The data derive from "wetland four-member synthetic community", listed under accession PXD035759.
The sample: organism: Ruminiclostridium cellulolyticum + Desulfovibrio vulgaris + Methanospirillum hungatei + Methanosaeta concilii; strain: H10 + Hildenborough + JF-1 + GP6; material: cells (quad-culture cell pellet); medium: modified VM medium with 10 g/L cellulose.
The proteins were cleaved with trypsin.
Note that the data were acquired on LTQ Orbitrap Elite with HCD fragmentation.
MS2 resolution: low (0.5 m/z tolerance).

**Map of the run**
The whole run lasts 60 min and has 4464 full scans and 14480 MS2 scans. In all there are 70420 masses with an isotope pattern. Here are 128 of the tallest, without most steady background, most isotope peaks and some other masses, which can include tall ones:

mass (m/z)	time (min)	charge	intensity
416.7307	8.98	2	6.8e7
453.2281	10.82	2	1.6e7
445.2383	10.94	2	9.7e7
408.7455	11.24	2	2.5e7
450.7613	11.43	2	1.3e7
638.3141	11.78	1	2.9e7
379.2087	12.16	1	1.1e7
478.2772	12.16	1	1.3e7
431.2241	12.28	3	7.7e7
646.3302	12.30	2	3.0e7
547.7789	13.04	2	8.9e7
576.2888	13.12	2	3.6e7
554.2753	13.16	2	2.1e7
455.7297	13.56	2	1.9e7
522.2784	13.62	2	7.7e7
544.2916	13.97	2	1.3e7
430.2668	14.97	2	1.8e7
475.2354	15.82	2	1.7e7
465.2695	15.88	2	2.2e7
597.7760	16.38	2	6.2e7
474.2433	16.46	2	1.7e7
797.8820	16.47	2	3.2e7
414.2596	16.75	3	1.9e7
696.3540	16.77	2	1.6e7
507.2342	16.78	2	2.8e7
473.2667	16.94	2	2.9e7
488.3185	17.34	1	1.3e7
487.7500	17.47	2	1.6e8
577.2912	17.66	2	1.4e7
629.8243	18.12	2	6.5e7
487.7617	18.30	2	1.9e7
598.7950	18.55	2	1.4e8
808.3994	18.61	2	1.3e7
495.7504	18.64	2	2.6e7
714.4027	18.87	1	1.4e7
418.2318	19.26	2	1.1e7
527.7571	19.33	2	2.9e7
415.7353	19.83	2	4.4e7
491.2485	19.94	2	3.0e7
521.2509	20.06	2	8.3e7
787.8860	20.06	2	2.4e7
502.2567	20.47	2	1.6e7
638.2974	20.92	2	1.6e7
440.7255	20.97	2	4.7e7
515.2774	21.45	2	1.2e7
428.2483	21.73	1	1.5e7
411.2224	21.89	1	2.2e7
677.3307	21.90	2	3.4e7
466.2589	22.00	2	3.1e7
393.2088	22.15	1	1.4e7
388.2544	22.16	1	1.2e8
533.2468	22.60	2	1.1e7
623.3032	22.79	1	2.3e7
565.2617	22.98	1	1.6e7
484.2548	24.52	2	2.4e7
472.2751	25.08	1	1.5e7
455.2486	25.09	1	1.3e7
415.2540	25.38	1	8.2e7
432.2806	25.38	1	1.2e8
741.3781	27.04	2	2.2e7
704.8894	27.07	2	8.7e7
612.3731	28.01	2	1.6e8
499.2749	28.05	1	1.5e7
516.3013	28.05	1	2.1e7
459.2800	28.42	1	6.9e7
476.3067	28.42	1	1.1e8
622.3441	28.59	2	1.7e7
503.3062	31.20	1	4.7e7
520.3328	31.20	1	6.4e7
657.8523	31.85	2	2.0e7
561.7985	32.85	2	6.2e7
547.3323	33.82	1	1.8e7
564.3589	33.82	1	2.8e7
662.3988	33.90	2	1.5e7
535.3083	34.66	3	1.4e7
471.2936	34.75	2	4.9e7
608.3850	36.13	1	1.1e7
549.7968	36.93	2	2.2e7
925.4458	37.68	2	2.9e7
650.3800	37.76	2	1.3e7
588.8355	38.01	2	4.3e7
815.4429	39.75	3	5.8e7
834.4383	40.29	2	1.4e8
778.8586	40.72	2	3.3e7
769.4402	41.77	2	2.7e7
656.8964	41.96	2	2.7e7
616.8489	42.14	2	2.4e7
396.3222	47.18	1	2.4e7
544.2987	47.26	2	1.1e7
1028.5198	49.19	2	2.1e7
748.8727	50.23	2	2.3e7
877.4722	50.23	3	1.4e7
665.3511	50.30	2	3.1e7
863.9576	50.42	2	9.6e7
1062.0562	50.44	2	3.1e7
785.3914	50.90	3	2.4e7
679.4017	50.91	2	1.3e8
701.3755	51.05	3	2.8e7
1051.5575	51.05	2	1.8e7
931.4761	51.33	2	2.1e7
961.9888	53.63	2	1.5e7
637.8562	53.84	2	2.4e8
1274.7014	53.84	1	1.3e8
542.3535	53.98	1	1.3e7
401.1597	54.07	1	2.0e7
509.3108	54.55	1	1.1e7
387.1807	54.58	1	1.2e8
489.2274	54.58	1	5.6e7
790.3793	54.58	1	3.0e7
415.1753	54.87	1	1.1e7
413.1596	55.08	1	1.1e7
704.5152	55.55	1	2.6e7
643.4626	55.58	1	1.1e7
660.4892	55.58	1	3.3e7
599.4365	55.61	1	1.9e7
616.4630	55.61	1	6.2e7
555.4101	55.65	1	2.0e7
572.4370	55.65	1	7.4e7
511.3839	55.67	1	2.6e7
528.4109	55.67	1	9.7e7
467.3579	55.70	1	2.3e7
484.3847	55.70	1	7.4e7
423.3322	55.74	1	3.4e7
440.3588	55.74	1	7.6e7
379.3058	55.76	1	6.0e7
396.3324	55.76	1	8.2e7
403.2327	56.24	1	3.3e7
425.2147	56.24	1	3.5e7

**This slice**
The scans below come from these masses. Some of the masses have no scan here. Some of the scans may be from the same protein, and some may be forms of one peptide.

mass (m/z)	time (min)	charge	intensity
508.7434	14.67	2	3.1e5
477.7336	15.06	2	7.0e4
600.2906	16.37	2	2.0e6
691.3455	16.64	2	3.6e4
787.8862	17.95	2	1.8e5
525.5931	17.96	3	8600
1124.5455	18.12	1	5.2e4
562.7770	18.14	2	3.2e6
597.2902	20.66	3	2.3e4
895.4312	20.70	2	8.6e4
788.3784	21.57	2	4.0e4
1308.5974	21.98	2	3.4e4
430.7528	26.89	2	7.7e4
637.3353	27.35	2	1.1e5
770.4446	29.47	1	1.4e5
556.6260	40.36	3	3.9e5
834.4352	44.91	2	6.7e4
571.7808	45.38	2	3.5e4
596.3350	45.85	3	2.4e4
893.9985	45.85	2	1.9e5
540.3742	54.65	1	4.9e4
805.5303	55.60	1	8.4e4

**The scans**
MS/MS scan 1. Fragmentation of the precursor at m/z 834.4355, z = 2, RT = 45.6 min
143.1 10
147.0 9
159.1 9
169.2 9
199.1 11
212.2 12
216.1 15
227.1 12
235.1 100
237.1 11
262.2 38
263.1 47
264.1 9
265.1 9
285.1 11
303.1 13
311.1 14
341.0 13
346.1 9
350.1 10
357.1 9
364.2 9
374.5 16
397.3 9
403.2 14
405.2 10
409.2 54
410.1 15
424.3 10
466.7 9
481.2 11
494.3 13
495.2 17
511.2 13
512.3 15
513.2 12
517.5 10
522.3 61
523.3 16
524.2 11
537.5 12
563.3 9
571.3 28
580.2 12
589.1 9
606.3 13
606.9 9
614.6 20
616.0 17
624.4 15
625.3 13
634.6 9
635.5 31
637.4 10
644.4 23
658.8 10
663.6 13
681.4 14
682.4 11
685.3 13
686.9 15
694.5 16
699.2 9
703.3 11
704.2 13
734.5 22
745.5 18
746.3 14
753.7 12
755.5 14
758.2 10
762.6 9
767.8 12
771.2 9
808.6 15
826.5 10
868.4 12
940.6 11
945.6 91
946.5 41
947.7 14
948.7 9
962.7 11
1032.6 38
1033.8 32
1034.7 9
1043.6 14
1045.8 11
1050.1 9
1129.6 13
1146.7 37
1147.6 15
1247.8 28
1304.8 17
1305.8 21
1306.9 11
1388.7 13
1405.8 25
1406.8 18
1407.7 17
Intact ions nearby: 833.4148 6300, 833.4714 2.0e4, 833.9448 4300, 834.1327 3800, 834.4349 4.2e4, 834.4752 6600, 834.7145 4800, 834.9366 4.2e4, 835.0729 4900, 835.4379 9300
Assignments: 262.2 y(2), 409.2 y(3), 635.5 y(5), 734.5 y(6), 945.6 y(8), 1032.6 y(9), 1146.7 y(10), 1247.8 y(11), 624.4 y(11)(2+), 1304.8 y(12), 1405.8 y(13), 263.1 b(2), 364.2 b(3), 403.2 b(4)-H2O, 235.1 a(2), 494.3 a(5), 522.3 y(4) or b(5), 1129.6 b(11)-NH3 or y(10)-NH3, 410.1 y(3) 13C, 946.5 y(8) 13C, 1033.8 y(9) 13C, 1147.6 y(10) 13C
Possible identities:
1) VYTGTNSPNVLLFDK, probability 99%

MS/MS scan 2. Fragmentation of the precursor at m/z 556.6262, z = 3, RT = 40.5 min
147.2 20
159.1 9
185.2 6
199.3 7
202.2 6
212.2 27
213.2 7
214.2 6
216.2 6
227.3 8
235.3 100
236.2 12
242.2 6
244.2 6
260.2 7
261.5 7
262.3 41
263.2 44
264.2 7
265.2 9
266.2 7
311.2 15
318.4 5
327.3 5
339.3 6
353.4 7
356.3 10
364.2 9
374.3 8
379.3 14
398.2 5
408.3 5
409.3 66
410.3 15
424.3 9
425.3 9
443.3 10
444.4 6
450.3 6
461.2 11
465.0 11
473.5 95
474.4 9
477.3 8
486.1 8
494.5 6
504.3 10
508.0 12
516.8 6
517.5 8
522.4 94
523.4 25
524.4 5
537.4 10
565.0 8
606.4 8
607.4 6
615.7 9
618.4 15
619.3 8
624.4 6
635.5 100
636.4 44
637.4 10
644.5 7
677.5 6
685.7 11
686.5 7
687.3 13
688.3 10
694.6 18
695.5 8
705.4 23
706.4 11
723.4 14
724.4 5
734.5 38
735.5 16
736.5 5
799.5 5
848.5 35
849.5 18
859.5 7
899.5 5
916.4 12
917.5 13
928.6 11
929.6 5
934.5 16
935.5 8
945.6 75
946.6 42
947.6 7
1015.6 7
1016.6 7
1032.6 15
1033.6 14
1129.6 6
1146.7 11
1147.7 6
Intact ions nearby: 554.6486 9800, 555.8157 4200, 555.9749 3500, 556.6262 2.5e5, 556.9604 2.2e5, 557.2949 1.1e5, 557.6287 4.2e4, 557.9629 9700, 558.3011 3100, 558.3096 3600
The same neutral mass as scan 1, in a different charge state, but 5 min earlier. The peaks in common include that scan's b(3), y(2), y(3), y(5), y(6), y(8), y(9) and y(11)(2+).
Assignments: 147.2 y(1), 262.3 y(2), 409.3 y(3), 635.5 y(5), 318.4 y(5)(2+), 734.5 y(6), 848.5 y(7), 945.6 y(8), 473.5 y(8)(2+), 1032.6 y(9), 516.8 y(9)(2+), 624.4 y(11)(2+), 263.2 b(2), 364.2 b(3), 723.4 b(7), 934.5 b(9), 244.2 y(2)-H2O, 928.6 y(8)-NH3, 705.4 b(7)-H2O, 917.5 b(9)-NH3, 235.3 a(2), 504.3 b(5)-H2O or y(4)-H2O, 522.4 y(4) or b(5), 565.0 b(11)-H2O(2+) or y(10)-H2O(2+), 618.4 b(6)-H2O or y(5)-NH3, 1146.7 y(10) or b(11), 410.3 y(3) 13C, 706.4 b(7)-H2O 13C, 724.4 b(7) 13C, 735.5 y(6) 13C, 849.5 y(7) 13C, 929.6 y(8)-NH3 13C, 935.5 b(9) 13C, 946.6 y(8) 13C
Possible identities:
1) VYTGTNSPNVLLFDK, probability 99%

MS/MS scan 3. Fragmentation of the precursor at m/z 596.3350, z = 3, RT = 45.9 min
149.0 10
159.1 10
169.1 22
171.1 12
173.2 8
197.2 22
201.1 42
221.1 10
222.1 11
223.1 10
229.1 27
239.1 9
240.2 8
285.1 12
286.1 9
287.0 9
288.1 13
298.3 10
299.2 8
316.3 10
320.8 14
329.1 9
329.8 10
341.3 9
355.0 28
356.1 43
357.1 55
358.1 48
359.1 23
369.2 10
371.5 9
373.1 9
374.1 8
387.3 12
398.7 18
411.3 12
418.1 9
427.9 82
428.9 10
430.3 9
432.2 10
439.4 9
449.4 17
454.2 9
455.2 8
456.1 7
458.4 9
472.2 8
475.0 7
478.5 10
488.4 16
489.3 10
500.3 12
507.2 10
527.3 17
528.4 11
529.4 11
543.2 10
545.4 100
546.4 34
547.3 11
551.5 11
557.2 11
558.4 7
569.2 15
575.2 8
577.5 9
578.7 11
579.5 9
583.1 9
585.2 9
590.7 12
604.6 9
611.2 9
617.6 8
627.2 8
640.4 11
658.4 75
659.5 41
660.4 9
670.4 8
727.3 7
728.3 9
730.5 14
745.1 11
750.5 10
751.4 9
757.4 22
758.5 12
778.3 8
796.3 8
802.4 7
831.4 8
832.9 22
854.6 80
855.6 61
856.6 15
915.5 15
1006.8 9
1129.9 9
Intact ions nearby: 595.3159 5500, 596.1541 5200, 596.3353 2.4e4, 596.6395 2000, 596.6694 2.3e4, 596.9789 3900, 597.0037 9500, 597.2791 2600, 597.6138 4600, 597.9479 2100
Assignments: 387.3 y(3), 488.4 y(4), 545.4 y(5), 757.4 y(7), 854.6 y(8), 427.9 y(8)(2+), 478.5 y(9)(2+), 229.1 b(2), 316.3 b(3), 500.3 b(5), 750.5 b(16)(2+), 369.2 b(4)-H2O, 201.1 a(2), 288.1 y(2) or a(3), 640.4 b(7)-H2O or y(6)-H2O, 658.4 b(7) or y(6), 546.4 y(5) 13C, 758.5 y(7) 13C
Possible identities:
1) VESALSASSTPVIGTVRL, probability 99%

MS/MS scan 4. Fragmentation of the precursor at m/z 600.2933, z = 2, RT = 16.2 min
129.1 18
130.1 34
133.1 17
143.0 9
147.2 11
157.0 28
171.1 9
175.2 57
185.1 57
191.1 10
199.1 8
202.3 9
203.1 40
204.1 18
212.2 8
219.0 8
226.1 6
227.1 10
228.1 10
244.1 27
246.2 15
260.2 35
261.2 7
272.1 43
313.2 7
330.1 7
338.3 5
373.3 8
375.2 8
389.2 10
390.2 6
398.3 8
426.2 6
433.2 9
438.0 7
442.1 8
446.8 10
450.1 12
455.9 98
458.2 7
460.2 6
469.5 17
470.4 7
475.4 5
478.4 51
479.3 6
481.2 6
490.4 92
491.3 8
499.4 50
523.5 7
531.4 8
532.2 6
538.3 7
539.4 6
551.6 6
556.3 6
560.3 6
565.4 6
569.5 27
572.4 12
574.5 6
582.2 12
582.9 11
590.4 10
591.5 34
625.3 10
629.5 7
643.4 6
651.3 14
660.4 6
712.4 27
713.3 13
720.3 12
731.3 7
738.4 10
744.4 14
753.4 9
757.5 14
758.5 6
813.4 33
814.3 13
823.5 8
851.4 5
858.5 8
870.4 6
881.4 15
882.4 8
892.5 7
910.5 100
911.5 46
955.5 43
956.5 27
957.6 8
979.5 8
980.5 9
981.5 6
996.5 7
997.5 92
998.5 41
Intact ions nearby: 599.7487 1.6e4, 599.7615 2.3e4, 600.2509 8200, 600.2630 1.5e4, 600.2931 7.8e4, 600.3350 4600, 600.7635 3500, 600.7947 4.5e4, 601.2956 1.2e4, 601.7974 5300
Assignments: 147.2 y(1), 260.2 y(2), 375.2 y(3), 538.3 y(4), 625.3 y(5), 313.2 y(5)(2+), 712.4 y(6), 813.4 y(7), 910.5 y(8), 455.9 y(8)(2+), 997.5 y(9), 499.4 y(9)(2+), 203.1 b(2), 129.1 y(1)-H2O, 130.1 y(1)-NH3, 892.5 y(8)-H2O, 979.5 y(9)-H2O, 980.5 y(9)-NH3, 185.1 b(2)-H2O, 272.1 b(3)-H2O, 175.2 a(2), 591.5 prec-H2O(2+), 713.3 y(6) 13C, 814.3 y(7) 13C, 911.5 y(8) 13C, 981.5 y(9)-NH3 13C, 998.5 y(9) 13C
Possible identities:
1) TTSPTSSYDLK, probability 99%

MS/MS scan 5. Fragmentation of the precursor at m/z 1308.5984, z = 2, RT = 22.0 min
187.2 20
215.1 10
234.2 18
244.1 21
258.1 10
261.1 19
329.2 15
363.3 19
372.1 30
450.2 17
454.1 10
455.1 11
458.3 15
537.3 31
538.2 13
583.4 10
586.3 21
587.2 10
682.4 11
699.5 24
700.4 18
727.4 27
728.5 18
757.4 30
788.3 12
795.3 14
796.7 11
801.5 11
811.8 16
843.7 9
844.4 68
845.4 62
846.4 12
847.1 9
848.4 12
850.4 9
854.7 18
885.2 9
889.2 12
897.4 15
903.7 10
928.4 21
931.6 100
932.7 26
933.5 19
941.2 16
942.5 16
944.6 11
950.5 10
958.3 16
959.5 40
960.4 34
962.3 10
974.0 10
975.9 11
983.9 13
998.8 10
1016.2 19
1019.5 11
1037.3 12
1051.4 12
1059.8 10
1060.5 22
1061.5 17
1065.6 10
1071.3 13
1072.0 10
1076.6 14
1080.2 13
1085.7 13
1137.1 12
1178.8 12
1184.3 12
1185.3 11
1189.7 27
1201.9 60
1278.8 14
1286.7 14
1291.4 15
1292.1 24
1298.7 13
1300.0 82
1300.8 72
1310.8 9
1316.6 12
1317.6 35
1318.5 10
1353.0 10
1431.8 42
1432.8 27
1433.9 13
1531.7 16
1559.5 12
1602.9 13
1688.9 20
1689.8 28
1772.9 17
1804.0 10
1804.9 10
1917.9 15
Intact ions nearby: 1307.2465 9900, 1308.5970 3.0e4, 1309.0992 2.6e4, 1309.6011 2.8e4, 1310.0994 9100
Assignments: 234.2 y(2), 363.3 y(3), 450.2 y(4), 537.3 y(5), 757.4 y(7), 844.4 y(8), 958.3 y(9), 1316.6 y(12), 1431.8 y(13), 801.5 y(15)(2+), 1688.9 y(16), 1804.0 y(17), 1917.9 y(18), 959.5 y(18)(2+), 1016.2 y(19)(2+), 1080.2 y(20)(2+), 1201.9 y(22)(2+), 215.1 b(2), 329.2 b(3), 458.3 b(4), 586.3 b(5), 699.5 b(6), 928.4 b(8), 1772.9 b(16), 1298.7 y(12)-H2O, 795.3 b(7)-H2O, 187.2 a(2), 682.4 b(6)-NH3 or y(6)-H2O, 1300.0 prec-H2O(2+), 538.2 y(5) 13C, 587.2 b(5) 13C, 1432.8 y(13) 13C, 1804.9 y(17) 13C
Possible identities:
1) TINEQLNDSAVN[+0.9840]EKTNSGYSSESK, probability 60%
2) TINEQLNDSAVNEKTN[+0.9840]SGYSSESK, probability 35%
These differ only in where the modification sits.

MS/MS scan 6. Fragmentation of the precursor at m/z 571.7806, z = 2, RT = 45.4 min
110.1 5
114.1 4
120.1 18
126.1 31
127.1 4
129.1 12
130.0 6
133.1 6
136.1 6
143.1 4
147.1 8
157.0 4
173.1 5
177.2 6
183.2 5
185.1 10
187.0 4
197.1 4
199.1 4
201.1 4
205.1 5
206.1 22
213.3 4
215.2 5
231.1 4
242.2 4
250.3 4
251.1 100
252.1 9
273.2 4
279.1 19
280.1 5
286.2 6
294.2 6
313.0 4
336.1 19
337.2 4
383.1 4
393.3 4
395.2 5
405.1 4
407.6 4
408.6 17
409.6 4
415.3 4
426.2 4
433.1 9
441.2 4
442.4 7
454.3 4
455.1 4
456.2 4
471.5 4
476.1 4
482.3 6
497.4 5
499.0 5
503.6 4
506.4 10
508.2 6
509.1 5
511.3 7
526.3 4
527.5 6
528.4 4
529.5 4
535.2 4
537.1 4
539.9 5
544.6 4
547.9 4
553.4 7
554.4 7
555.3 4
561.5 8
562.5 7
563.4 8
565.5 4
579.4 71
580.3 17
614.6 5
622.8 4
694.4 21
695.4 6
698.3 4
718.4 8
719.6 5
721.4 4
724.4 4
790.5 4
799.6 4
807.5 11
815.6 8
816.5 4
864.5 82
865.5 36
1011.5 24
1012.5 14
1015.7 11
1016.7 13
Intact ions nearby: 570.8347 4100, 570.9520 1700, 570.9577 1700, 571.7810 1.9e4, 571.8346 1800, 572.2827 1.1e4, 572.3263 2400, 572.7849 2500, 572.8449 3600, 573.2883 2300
Assignments: 147.1 y(1), 294.2 y(2), 395.2 y(3), 482.3 y(4), 579.4 y(5), 694.4 y(6), 807.5 y(7), 864.5 y(8), 433.1 y(8)(2+), 1011.5 y(9), 506.4 y(9)(2+), 279.1 b(2), 336.1 b(3), 129.1 y(1)-H2O, 251.1 a(2), 120.1 imm F, 580.3 y(5) 13C, 695.4 y(6) 13C, 865.5 y(8) 13C, 1012.5 y(9) 13C
Possible identities:
1) MFGLDPSTFK, probability 99%

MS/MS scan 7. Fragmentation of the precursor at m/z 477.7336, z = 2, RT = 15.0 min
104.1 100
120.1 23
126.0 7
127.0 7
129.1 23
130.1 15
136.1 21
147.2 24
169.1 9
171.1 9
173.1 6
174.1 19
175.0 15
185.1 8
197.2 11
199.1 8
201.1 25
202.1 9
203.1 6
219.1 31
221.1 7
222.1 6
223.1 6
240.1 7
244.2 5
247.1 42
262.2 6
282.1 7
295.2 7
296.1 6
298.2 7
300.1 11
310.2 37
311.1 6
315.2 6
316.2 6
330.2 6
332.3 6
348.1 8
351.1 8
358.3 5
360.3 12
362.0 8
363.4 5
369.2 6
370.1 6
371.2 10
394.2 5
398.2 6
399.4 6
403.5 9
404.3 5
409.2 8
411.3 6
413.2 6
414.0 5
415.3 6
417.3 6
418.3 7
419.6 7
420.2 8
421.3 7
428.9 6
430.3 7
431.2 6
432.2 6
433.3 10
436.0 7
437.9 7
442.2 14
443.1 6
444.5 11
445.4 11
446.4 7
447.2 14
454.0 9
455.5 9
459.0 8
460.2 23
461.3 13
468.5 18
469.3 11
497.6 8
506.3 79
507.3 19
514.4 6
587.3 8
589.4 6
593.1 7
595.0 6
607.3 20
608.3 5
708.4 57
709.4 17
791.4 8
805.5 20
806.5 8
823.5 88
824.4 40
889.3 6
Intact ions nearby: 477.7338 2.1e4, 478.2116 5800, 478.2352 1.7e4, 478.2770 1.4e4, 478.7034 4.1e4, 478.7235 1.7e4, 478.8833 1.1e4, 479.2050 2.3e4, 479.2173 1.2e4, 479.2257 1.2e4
Assignments: 147.2 y(1), 310.2 y(2), 409.2 y(3), 506.3 y(4), 607.3 y(5), 708.4 y(6), 823.5 y(7), 247.1 b(2), 348.1 b(3), 129.1 y(1)-H2O, 589.4 y(5)-H2O, 330.2 b(3)-H2O, 219.1 a(2), 136.1 imm Y, 507.3 y(4) 13C, 608.3 y(5) 13C, 709.4 y(6) 13C, 824.4 y(7) 13C
Possible identities:
1) MDTTPVYK, probability 99%

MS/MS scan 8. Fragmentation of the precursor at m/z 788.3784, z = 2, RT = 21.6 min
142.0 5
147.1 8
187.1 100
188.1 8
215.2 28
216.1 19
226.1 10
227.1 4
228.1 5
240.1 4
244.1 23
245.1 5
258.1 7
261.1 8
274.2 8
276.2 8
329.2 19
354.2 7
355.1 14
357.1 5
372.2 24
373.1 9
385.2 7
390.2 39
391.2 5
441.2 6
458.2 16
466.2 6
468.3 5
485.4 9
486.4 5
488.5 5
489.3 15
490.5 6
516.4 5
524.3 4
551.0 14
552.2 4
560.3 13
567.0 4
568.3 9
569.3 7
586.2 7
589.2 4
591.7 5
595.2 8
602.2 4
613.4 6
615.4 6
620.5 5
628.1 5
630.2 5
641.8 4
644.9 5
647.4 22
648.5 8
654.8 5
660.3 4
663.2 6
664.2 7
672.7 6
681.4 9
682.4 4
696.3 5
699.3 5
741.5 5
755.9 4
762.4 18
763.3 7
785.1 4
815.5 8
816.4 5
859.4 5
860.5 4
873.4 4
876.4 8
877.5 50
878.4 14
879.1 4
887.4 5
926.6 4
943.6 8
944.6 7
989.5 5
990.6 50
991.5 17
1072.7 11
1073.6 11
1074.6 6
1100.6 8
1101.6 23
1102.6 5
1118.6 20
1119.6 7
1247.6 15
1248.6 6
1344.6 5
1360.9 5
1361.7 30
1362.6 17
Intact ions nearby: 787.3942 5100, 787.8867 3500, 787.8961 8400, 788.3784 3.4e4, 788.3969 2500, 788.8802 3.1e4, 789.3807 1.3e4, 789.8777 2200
Assignments: 147.1 y(1), 276.2 y(2), 390.2 y(3), 489.3 y(4), 560.3 y(5), 647.4 y(6), 762.4 y(7), 877.5 y(8), 990.6 y(9), 1118.6 y(10), 1247.6 y(11), 1361.7 y(12), 215.2 b(2), 329.2 b(3), 458.2 b(4), 699.3 b(6), 258.1 y(2)-H2O, 372.2 y(3)-H2O, 859.4 y(8)-H2O, 1100.6 y(10)-H2O, 1101.6 y(10)-NH3, 551.0 y(10)-H2O(2+), 1344.6 y(12)-NH3, 441.2 b(4)-NH3, 568.3 b(5)-H2O, 681.4 b(6)-H2O, 187.1 a(2), 391.2 y(3) 13C, 490.5 y(4) 13C, 648.5 y(6) 13C, 763.3 y(7) 13C, 878.4 y(8) 13C, 991.5 y(9) 13C, 1102.6 y(10)-NH3 13C, 1119.6 y(10) 13C, 1248.6 y(11) 13C, 1362.6 y(12) 13C
Possible identities:
1) TINEQLN[+0.9840]DSAVNEK, probability 95%

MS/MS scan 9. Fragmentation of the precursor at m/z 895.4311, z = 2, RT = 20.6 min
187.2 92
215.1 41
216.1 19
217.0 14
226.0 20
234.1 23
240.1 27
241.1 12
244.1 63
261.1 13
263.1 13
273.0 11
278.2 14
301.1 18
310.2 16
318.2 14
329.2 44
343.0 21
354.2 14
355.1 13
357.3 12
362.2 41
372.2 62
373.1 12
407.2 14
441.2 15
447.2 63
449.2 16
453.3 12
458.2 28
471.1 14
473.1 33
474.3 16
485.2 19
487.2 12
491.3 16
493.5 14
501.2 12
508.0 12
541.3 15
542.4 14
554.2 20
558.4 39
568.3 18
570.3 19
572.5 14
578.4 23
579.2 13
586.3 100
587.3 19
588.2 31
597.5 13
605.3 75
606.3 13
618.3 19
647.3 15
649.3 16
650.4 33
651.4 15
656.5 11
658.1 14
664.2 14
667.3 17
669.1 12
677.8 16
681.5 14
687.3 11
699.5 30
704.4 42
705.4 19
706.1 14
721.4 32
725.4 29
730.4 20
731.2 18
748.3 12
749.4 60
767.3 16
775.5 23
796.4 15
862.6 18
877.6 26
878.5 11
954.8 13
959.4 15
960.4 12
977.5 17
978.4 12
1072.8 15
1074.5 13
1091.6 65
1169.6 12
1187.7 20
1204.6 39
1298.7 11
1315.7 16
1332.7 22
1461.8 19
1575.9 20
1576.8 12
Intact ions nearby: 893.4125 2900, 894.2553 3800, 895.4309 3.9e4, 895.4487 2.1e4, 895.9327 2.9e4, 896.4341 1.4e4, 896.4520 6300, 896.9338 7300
Against scan 8, the neutral mass is about 214.11 Da heavier. Shared peaks include scan 8's b(2), b(3), b(4) and b(6). Moved by the same mass: scan 8's y(8) to 1091.6 (y(10) here), y(9) to 1204.6 (y(11) here), y(10) to 1332.7 (y(12) here), y(11) to 1461.8 (y(13) here).
Assignments: 234.1 y(2), 362.2 y(3), 491.3 y(4), 605.3 y(5), 704.4 y(6), 775.5 y(7), 862.6 y(8), 977.5 y(9), 1091.6 y(10), 1204.6 y(11), 1332.7 y(12), 1461.8 y(13), 215.1 b(2), 329.2 b(3), 458.2 b(4), 586.3 b(5), 699.5 b(6), 588.2 y(5)-NH3, 959.4 y(9)-H2O, 1074.5 y(10)-NH3, 1315.7 y(12)-NH3, 441.2 b(4)-NH3, 568.3 b(5)-H2O, 796.4 b(7)-NH3, 187.2 a(2), 301.1 a(3), 606.3 y(5) 13C, 705.4 y(6) 13C, 978.4 y(9) 13C
Possible identities:
1) TINEQLNDSAVNEKTN, probability 99%

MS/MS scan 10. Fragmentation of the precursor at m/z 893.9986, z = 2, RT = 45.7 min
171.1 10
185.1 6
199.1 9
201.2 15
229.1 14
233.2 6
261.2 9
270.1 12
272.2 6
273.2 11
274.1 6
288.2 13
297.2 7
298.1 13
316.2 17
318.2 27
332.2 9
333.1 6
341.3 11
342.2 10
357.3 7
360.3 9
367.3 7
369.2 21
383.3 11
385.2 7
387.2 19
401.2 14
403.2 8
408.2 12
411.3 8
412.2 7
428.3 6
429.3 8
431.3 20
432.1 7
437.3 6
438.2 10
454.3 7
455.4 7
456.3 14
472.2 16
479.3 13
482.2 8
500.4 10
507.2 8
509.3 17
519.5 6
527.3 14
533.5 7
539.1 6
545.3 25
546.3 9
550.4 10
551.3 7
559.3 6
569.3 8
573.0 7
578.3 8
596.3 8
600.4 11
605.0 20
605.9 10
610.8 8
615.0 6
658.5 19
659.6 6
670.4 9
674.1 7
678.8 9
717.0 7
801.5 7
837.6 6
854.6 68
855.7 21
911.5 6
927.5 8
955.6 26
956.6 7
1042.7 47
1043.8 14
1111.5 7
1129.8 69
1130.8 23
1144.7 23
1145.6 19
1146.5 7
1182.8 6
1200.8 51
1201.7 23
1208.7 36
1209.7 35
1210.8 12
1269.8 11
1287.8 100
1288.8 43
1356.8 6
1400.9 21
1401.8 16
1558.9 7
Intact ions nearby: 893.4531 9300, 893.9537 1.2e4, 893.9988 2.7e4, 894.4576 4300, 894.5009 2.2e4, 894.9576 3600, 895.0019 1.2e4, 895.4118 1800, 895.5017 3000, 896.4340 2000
Same neutral mass as scan 3, in a different charge state and at about the same time. The peaks in common include scan 3's b(2), b(3), b(5), y(5) and y(8).
Assignments: 545.3 y(5), 854.6 y(8), 955.6 y(9), 1042.7 y(10), 1129.8 y(11), 1200.8 y(12), 1287.8 y(13), 1400.9 y(14), 1558.9 y(16), 229.1 b(2), 316.2 b(3), 387.2 b(4), 500.4 b(5), 527.3 y(5)-H2O, 837.6 y(8)-NH3, 1182.8 y(12)-H2O, 369.2 b(4)-H2O, 569.3 b(6)-H2O, 201.2 a(2), 288.2 a(3) or y(2), 658.5 y(6) or b(7), 546.3 y(5) 13C, 855.7 y(8) 13C, 956.6 y(9) 13C, 1043.8 y(10) 13C, 1130.8 y(11) 13C, 1201.7 y(12) 13C, 1288.8 y(13) 13C, 1401.8 y(14) 13C
Possible identities:
1) VESALSASSTPVIGTVRL, probability 99%

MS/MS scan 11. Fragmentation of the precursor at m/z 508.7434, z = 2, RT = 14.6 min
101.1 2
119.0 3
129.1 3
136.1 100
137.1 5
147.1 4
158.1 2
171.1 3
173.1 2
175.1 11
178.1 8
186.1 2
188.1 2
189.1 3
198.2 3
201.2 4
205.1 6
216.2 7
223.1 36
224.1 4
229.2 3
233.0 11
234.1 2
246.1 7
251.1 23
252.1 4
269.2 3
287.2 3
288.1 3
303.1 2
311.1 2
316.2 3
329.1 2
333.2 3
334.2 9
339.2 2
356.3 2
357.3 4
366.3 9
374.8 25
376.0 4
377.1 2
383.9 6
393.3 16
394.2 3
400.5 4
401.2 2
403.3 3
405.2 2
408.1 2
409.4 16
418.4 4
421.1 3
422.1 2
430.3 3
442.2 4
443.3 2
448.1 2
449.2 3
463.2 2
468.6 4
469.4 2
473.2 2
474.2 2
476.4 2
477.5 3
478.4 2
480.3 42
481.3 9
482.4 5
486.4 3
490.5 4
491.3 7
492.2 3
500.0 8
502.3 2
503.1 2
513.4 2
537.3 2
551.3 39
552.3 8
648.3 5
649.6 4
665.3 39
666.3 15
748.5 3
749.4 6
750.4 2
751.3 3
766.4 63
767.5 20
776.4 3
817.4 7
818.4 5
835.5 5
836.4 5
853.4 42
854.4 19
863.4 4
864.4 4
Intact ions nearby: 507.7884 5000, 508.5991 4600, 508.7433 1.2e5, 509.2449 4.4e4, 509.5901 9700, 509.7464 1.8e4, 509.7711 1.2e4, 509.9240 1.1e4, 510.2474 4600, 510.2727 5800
Assignments: 175.1 y(1), 246.1 y(2), 393.3 y(3), 480.3 y(4), 551.3 y(5), 665.3 y(6), 766.4 y(7), 853.4 y(8), 251.1 b(2), 537.3 b(5), 229.2 y(2)-NH3, 463.2 y(4)-NH3, 648.3 y(6)-NH3, 749.4 y(7)-NH3, 374.8 y(7)-H2O(2+), 835.5 y(8)-H2O, 836.4 y(8)-NH3, 233.0 b(2)-H2O, 334.2 b(3)-H2O, 448.1 b(4)-H2O, 449.2 b(4)-NH3, 223.1 a(2), 500.0 prec-H2O(2+), 394.2 y(3) 13C, 481.3 y(4) 13C, 552.3 y(5) 13C, 666.3 y(6) 13C, 750.4 y(7)-NH3 13C, 767.5 y(7) 13C, 854.4 y(8) 13C
Possible identities:
1) YSTNASFAR, probability 99%

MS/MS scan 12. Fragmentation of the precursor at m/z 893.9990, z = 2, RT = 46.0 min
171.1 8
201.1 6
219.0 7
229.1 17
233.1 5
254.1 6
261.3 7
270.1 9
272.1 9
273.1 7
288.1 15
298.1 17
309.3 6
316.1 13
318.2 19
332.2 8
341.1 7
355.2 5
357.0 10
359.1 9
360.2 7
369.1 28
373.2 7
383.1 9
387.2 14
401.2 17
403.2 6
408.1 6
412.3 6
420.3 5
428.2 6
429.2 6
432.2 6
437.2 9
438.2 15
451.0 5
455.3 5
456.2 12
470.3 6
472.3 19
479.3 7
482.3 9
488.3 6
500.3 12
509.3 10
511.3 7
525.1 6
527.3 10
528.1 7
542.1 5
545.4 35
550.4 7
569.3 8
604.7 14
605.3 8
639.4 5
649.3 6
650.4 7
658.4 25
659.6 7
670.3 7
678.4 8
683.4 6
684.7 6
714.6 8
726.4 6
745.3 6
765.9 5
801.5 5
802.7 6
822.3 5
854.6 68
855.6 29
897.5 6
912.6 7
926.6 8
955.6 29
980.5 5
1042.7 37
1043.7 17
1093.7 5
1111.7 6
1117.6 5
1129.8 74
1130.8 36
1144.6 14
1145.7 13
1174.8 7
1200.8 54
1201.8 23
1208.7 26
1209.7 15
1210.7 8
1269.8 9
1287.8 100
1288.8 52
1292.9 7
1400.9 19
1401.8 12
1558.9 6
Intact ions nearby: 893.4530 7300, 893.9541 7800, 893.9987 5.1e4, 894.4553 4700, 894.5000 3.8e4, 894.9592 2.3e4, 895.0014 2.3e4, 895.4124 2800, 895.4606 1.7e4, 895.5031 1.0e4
Same neutral mass as scan 3, in a different charge state and at about the same time. Shared peaks include scan 3's b(2), b(3), b(5), y(4), y(5) and y(8).
Assignments: 488.3 y(4), 545.4 y(5), 854.6 y(8), 955.6 y(9), 1042.7 y(10), 1129.8 y(11), 1200.8 y(12), 1287.8 y(13), 1400.9 y(14), 1558.9 y(16), 229.1 b(2), 316.1 b(3), 387.2 b(4), 500.3 b(5), 745.3 b(8), 1269.8 y(13)-H2O, 298.1 b(3)-H2O, 482.3 b(5)-H2O, 569.3 b(6)-H2O, 201.1 a(2), 472.3 a(5), 288.1 a(3) or y(2), 658.4 b(7) or y(6), 855.6 y(8) 13C, 1043.7 y(10) 13C, 1130.8 y(11) 13C, 1201.8 y(12) 13C, 1288.8 y(13) 13C, 1401.8 y(14) 13C
Possible identities:
1) VESALSASSTPVIGTVRL, probability 99%

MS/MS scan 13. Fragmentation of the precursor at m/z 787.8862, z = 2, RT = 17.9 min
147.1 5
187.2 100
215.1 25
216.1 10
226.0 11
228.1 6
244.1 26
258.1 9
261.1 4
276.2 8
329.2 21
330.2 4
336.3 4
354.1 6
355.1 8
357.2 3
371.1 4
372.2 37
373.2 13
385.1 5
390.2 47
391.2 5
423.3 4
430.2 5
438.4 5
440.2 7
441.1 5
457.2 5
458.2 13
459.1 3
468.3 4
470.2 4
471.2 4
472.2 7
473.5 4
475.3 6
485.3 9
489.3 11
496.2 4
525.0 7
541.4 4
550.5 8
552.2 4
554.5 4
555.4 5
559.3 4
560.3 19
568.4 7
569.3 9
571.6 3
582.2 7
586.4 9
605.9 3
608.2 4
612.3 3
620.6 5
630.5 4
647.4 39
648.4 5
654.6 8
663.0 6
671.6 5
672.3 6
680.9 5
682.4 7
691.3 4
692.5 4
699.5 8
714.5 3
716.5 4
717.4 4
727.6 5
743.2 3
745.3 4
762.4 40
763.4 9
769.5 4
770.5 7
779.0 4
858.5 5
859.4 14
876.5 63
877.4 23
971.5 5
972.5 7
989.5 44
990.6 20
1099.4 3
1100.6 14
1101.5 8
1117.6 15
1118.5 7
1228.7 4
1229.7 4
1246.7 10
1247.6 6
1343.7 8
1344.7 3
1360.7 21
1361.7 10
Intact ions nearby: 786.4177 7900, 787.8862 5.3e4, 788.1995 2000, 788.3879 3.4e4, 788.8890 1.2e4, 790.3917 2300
Against scan 8, this peptide measures about 0.98 Da lighter. Shared peaks include that scan's b(6), y(1), y(2), y(3), y(4), y(5), y(6) and y(7).
Assignments: 147.1 y(1), 276.2 y(2), 390.2 y(3), 489.3 y(4), 560.3 y(5), 647.4 y(6), 762.4 y(7), 876.5 y(8), 989.5 y(9), 1117.6 y(10), 559.3 y(10)(2+), 1246.7 y(11), 1360.7 y(12), 680.9 y(12)(2+), 215.1 b(2), 329.2 b(3), 458.2 b(4), 586.4 b(5), 699.5 b(6), 258.1 y(2)-H2O, 472.2 y(4)-NH3, 745.3 y(7)-NH3, 858.5 y(8)-H2O, 859.4 y(8)-NH3, 971.5 y(9)-H2O, 972.5 y(9)-NH3, 1100.6 y(10)-NH3, 550.5 y(10)-H2O(2+), 1228.7 y(11)-H2O, 1343.7 y(12)-NH3, 440.2 b(4)-H2O, 568.4 b(5)-H2O, 569.3 b(5)-NH3, 682.4 b(6)-NH3, 187.2 a(2), 430.2 a(4), 391.2 y(3) 13C, 459.1 b(4) 13C, 648.4 y(6) 13C, 763.4 y(7) 13C, 877.4 y(8) 13C, 990.6 y(9) 13C, 1101.5 y(10)-NH3 13C, 1118.5 y(10) 13C, 1229.7 y(11)-H2O 13C, 1247.6 y(11) 13C, 1344.7 y(12)-NH3 13C, 1361.7 y(12) 13C
Possible identities:
1) TINEQLNDSAVNEK, probability 99%

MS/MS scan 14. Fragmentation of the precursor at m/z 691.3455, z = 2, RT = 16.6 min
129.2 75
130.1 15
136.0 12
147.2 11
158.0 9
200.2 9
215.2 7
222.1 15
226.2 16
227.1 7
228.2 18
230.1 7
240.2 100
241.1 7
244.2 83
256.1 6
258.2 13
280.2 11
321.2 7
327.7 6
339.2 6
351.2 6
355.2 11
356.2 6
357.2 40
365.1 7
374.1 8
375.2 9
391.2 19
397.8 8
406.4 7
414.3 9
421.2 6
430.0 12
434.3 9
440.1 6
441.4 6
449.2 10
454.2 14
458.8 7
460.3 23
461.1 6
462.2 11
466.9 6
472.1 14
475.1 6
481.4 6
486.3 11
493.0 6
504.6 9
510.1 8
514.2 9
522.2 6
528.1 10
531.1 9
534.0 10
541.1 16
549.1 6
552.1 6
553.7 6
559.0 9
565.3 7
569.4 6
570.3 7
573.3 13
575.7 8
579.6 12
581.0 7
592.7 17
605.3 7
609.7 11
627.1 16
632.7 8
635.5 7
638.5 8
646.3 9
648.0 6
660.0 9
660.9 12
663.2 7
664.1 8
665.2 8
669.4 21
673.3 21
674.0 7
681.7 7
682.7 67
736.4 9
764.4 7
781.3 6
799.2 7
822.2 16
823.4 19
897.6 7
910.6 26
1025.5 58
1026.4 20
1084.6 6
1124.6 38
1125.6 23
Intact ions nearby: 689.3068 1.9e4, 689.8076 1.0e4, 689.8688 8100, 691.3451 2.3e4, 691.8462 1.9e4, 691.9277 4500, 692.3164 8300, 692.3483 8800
Assignments: 147.2 y(1), 244.2 y(2), 460.3 y(4), 573.3 y(5), 736.4 y(6), 823.4 y(7), 910.6 y(8), 1025.5 y(9), 1124.6 y(10), 627.1 y(11)(2+), 258.2 b(2), 357.2 b(3), 472.1 b(4), 646.3 b(6), 129.2 y(1)-H2O, 226.2 y(2)-H2O, 355.2 y(3)-H2O, 240.2 b(2)-H2O, 339.2 b(3)-H2O, 454.2 b(4)-H2O, 541.1 b(5)-H2O, 230.1 a(2), 682.7 prec-H2O(2+), 136.0 imm Y, 461.1 y(4) 13C, 1026.4 y(9) 13C, 1125.6 y(10) 13C
Possible identities:
1) Q[+0.9840]KVDSSYISEPK, probability 98%

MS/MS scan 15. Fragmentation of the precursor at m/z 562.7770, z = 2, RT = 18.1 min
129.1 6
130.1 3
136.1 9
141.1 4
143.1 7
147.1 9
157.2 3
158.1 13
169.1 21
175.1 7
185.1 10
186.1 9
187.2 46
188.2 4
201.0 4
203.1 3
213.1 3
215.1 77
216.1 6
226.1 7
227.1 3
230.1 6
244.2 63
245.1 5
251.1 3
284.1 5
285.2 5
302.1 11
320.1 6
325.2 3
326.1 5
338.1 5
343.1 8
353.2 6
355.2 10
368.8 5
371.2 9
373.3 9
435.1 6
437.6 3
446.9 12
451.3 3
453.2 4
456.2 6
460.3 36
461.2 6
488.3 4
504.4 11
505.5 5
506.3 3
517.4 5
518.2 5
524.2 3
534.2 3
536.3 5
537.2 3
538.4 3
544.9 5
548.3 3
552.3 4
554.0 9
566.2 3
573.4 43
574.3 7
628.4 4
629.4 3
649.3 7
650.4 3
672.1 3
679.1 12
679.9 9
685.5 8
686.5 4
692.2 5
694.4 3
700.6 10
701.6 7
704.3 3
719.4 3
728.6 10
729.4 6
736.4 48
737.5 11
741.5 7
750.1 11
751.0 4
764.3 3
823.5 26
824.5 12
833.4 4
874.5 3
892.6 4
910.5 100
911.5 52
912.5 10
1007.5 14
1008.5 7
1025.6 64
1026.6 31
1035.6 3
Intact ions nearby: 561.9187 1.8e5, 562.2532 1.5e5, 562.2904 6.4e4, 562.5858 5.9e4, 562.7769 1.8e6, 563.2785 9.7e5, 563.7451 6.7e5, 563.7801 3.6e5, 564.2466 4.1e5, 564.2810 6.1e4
Relative to scan 14, the neutral mass is about 257.14 Da lighter. The peaks in common include that scan's y(1), y(2), y(4), y(5), y(6), y(7), y(8) and y(9). Shifted by that mass: scan 14's b(4) to 215.1 (b(2) here).
Assignments: 147.1 y(1), 244.2 y(2), 373.3 y(3), 460.3 y(4), 573.4 y(5), 736.4 y(6), 823.5 y(7), 910.5 y(8), 1025.6 y(9), 215.1 b(2), 302.1 b(3), 552.3 b(5), 226.1 y(2)-H2O, 355.2 y(3)-H2O, 719.4 y(6)-NH3, 892.6 y(8)-H2O, 446.9 y(8)-H2O(2+), 1007.5 y(9)-H2O, 504.4 y(9)-H2O(2+), 284.1 b(3)-H2O, 371.2 b(4)-H2O, 534.2 b(5)-H2O, 187.2 a(2), 554.0 prec-H2O(2+), 136.1 imm Y, 461.2 y(4) 13C, 574.3 y(5) 13C, 737.5 y(6) 13C, 824.5 y(7) 13C, 911.5 y(8) 13C, 1026.6 y(9) 13C
Possible identities:
1) VDSSYISEPK, probability 99%

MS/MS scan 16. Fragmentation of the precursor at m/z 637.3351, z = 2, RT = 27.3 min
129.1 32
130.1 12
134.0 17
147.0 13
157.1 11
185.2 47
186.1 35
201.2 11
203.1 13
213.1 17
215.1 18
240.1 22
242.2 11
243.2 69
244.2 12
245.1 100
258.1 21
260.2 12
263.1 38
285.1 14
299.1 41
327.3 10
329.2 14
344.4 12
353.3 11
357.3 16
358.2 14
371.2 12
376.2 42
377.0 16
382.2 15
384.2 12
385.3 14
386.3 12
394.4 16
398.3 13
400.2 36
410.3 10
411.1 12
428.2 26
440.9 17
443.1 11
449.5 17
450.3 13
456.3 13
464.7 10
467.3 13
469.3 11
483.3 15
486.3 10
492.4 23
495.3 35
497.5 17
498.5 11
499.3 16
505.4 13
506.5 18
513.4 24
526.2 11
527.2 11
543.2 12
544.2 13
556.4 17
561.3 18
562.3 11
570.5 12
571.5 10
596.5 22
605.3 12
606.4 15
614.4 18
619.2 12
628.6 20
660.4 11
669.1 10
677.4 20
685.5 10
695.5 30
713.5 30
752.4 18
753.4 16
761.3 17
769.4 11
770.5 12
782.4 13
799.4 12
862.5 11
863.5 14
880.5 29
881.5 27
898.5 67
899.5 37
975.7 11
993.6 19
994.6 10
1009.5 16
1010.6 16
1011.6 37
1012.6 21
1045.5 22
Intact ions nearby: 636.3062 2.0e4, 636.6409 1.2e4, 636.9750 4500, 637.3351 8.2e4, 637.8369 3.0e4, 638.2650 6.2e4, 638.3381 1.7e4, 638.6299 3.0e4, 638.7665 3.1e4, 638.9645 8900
Assignments: 134.0 y(1), 263.1 y(2), 376.2 y(3), 561.3 y(5), 660.4 y(6), 761.3 y(7), 258.1 b(2), 329.2 b(3), 400.2 b(4), 513.4 b(5), 614.4 b(6), 713.5 b(7), 770.5 b(8), 898.5 b(9), 1011.6 b(10), 245.1 y(2)-H2O, 486.3 y(4)-H2O, 543.2 y(5)-H2O, 544.2 y(5)-NH3, 240.1 b(2)-H2O, 382.2 b(4)-H2O, 495.3 b(5)-H2O, 695.5 b(7)-H2O, 752.4 b(8)-H2O, 880.5 b(9)-H2O, 993.6 b(10)-H2O, 628.6 prec-H2O(2+), 899.5 b(9) 13C, 1012.6 b(10) 13C
Possible identities:
1) EKAALTVGQLED, probability 99%

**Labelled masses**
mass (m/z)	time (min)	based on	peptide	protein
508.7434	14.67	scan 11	YSTNASFAR	Uncharacterized protein (B8I8H9)
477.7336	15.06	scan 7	MDTTPVYK	Uncharacterized protein (B8I8H9)
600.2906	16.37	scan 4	TTSPTSSYDLK	Uncharacterized protein (B8I8H9)
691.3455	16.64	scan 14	Q[+0.9840]KVDSSYISEPK	Uncharacterized protein (B8I8H9)
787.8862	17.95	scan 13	TINEQLNDSAVNEK	Uncharacterized protein (B8I8H9)
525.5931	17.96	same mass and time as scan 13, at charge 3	TINEQLNDSAVNEK	Uncharacterized protein (B8I8H9)
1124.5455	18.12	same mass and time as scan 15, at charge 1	VDSSYISEPK	Uncharacterized protein (B8I8H9)
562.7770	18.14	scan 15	VDSSYISEPK	Uncharacterized protein (B8I8H9)
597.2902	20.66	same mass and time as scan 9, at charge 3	TINEQLNDSAVNEKTN	Uncharacterized protein (B8I8H9)
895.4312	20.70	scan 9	TINEQLNDSAVNEKTN	Uncharacterized protein (B8I8H9)
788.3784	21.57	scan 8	TINEQLN[+0.9840]DSAVNEK	Uncharacterized protein (B8I8H9)
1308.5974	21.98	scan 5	TINEQLNDSAVN[+0.9840]EKTNSGYSSESK (site uncertain)	Uncharacterized protein (B8I8H9)
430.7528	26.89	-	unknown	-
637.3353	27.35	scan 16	EKAALTVGQLED	Uncharacterized protein (B8I8H9)
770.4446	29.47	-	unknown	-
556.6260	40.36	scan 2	VYTGTNSPNVLLFDK	Uncharacterized protein (B8I8H9)
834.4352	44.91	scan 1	VYTGTNSPNVLLFDK	Uncharacterized protein (B8I8H9)
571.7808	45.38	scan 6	MFGLDPSTFK	Uncharacterized protein (B8I8H9)
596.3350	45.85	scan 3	VESALSASSTPVIGTVRL	Uncharacterized protein (B8I8H9)
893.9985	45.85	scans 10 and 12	VESALSASSTPVIGTVRL	Uncharacterized protein (B8I8H9)
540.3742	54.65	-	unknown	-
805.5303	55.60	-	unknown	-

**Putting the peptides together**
- Scans 1, 2, 3, 4, 5, 6, 7, 8, 9, 10, 11, 12, 13, 14, 15 and 16: 12 peptides of Uncharacterized protein (Ccel_0835, B8I8H9). These scans cover residues 52-61, 68-79, 83-106, 112-141 and 144-186 of its 257 residues.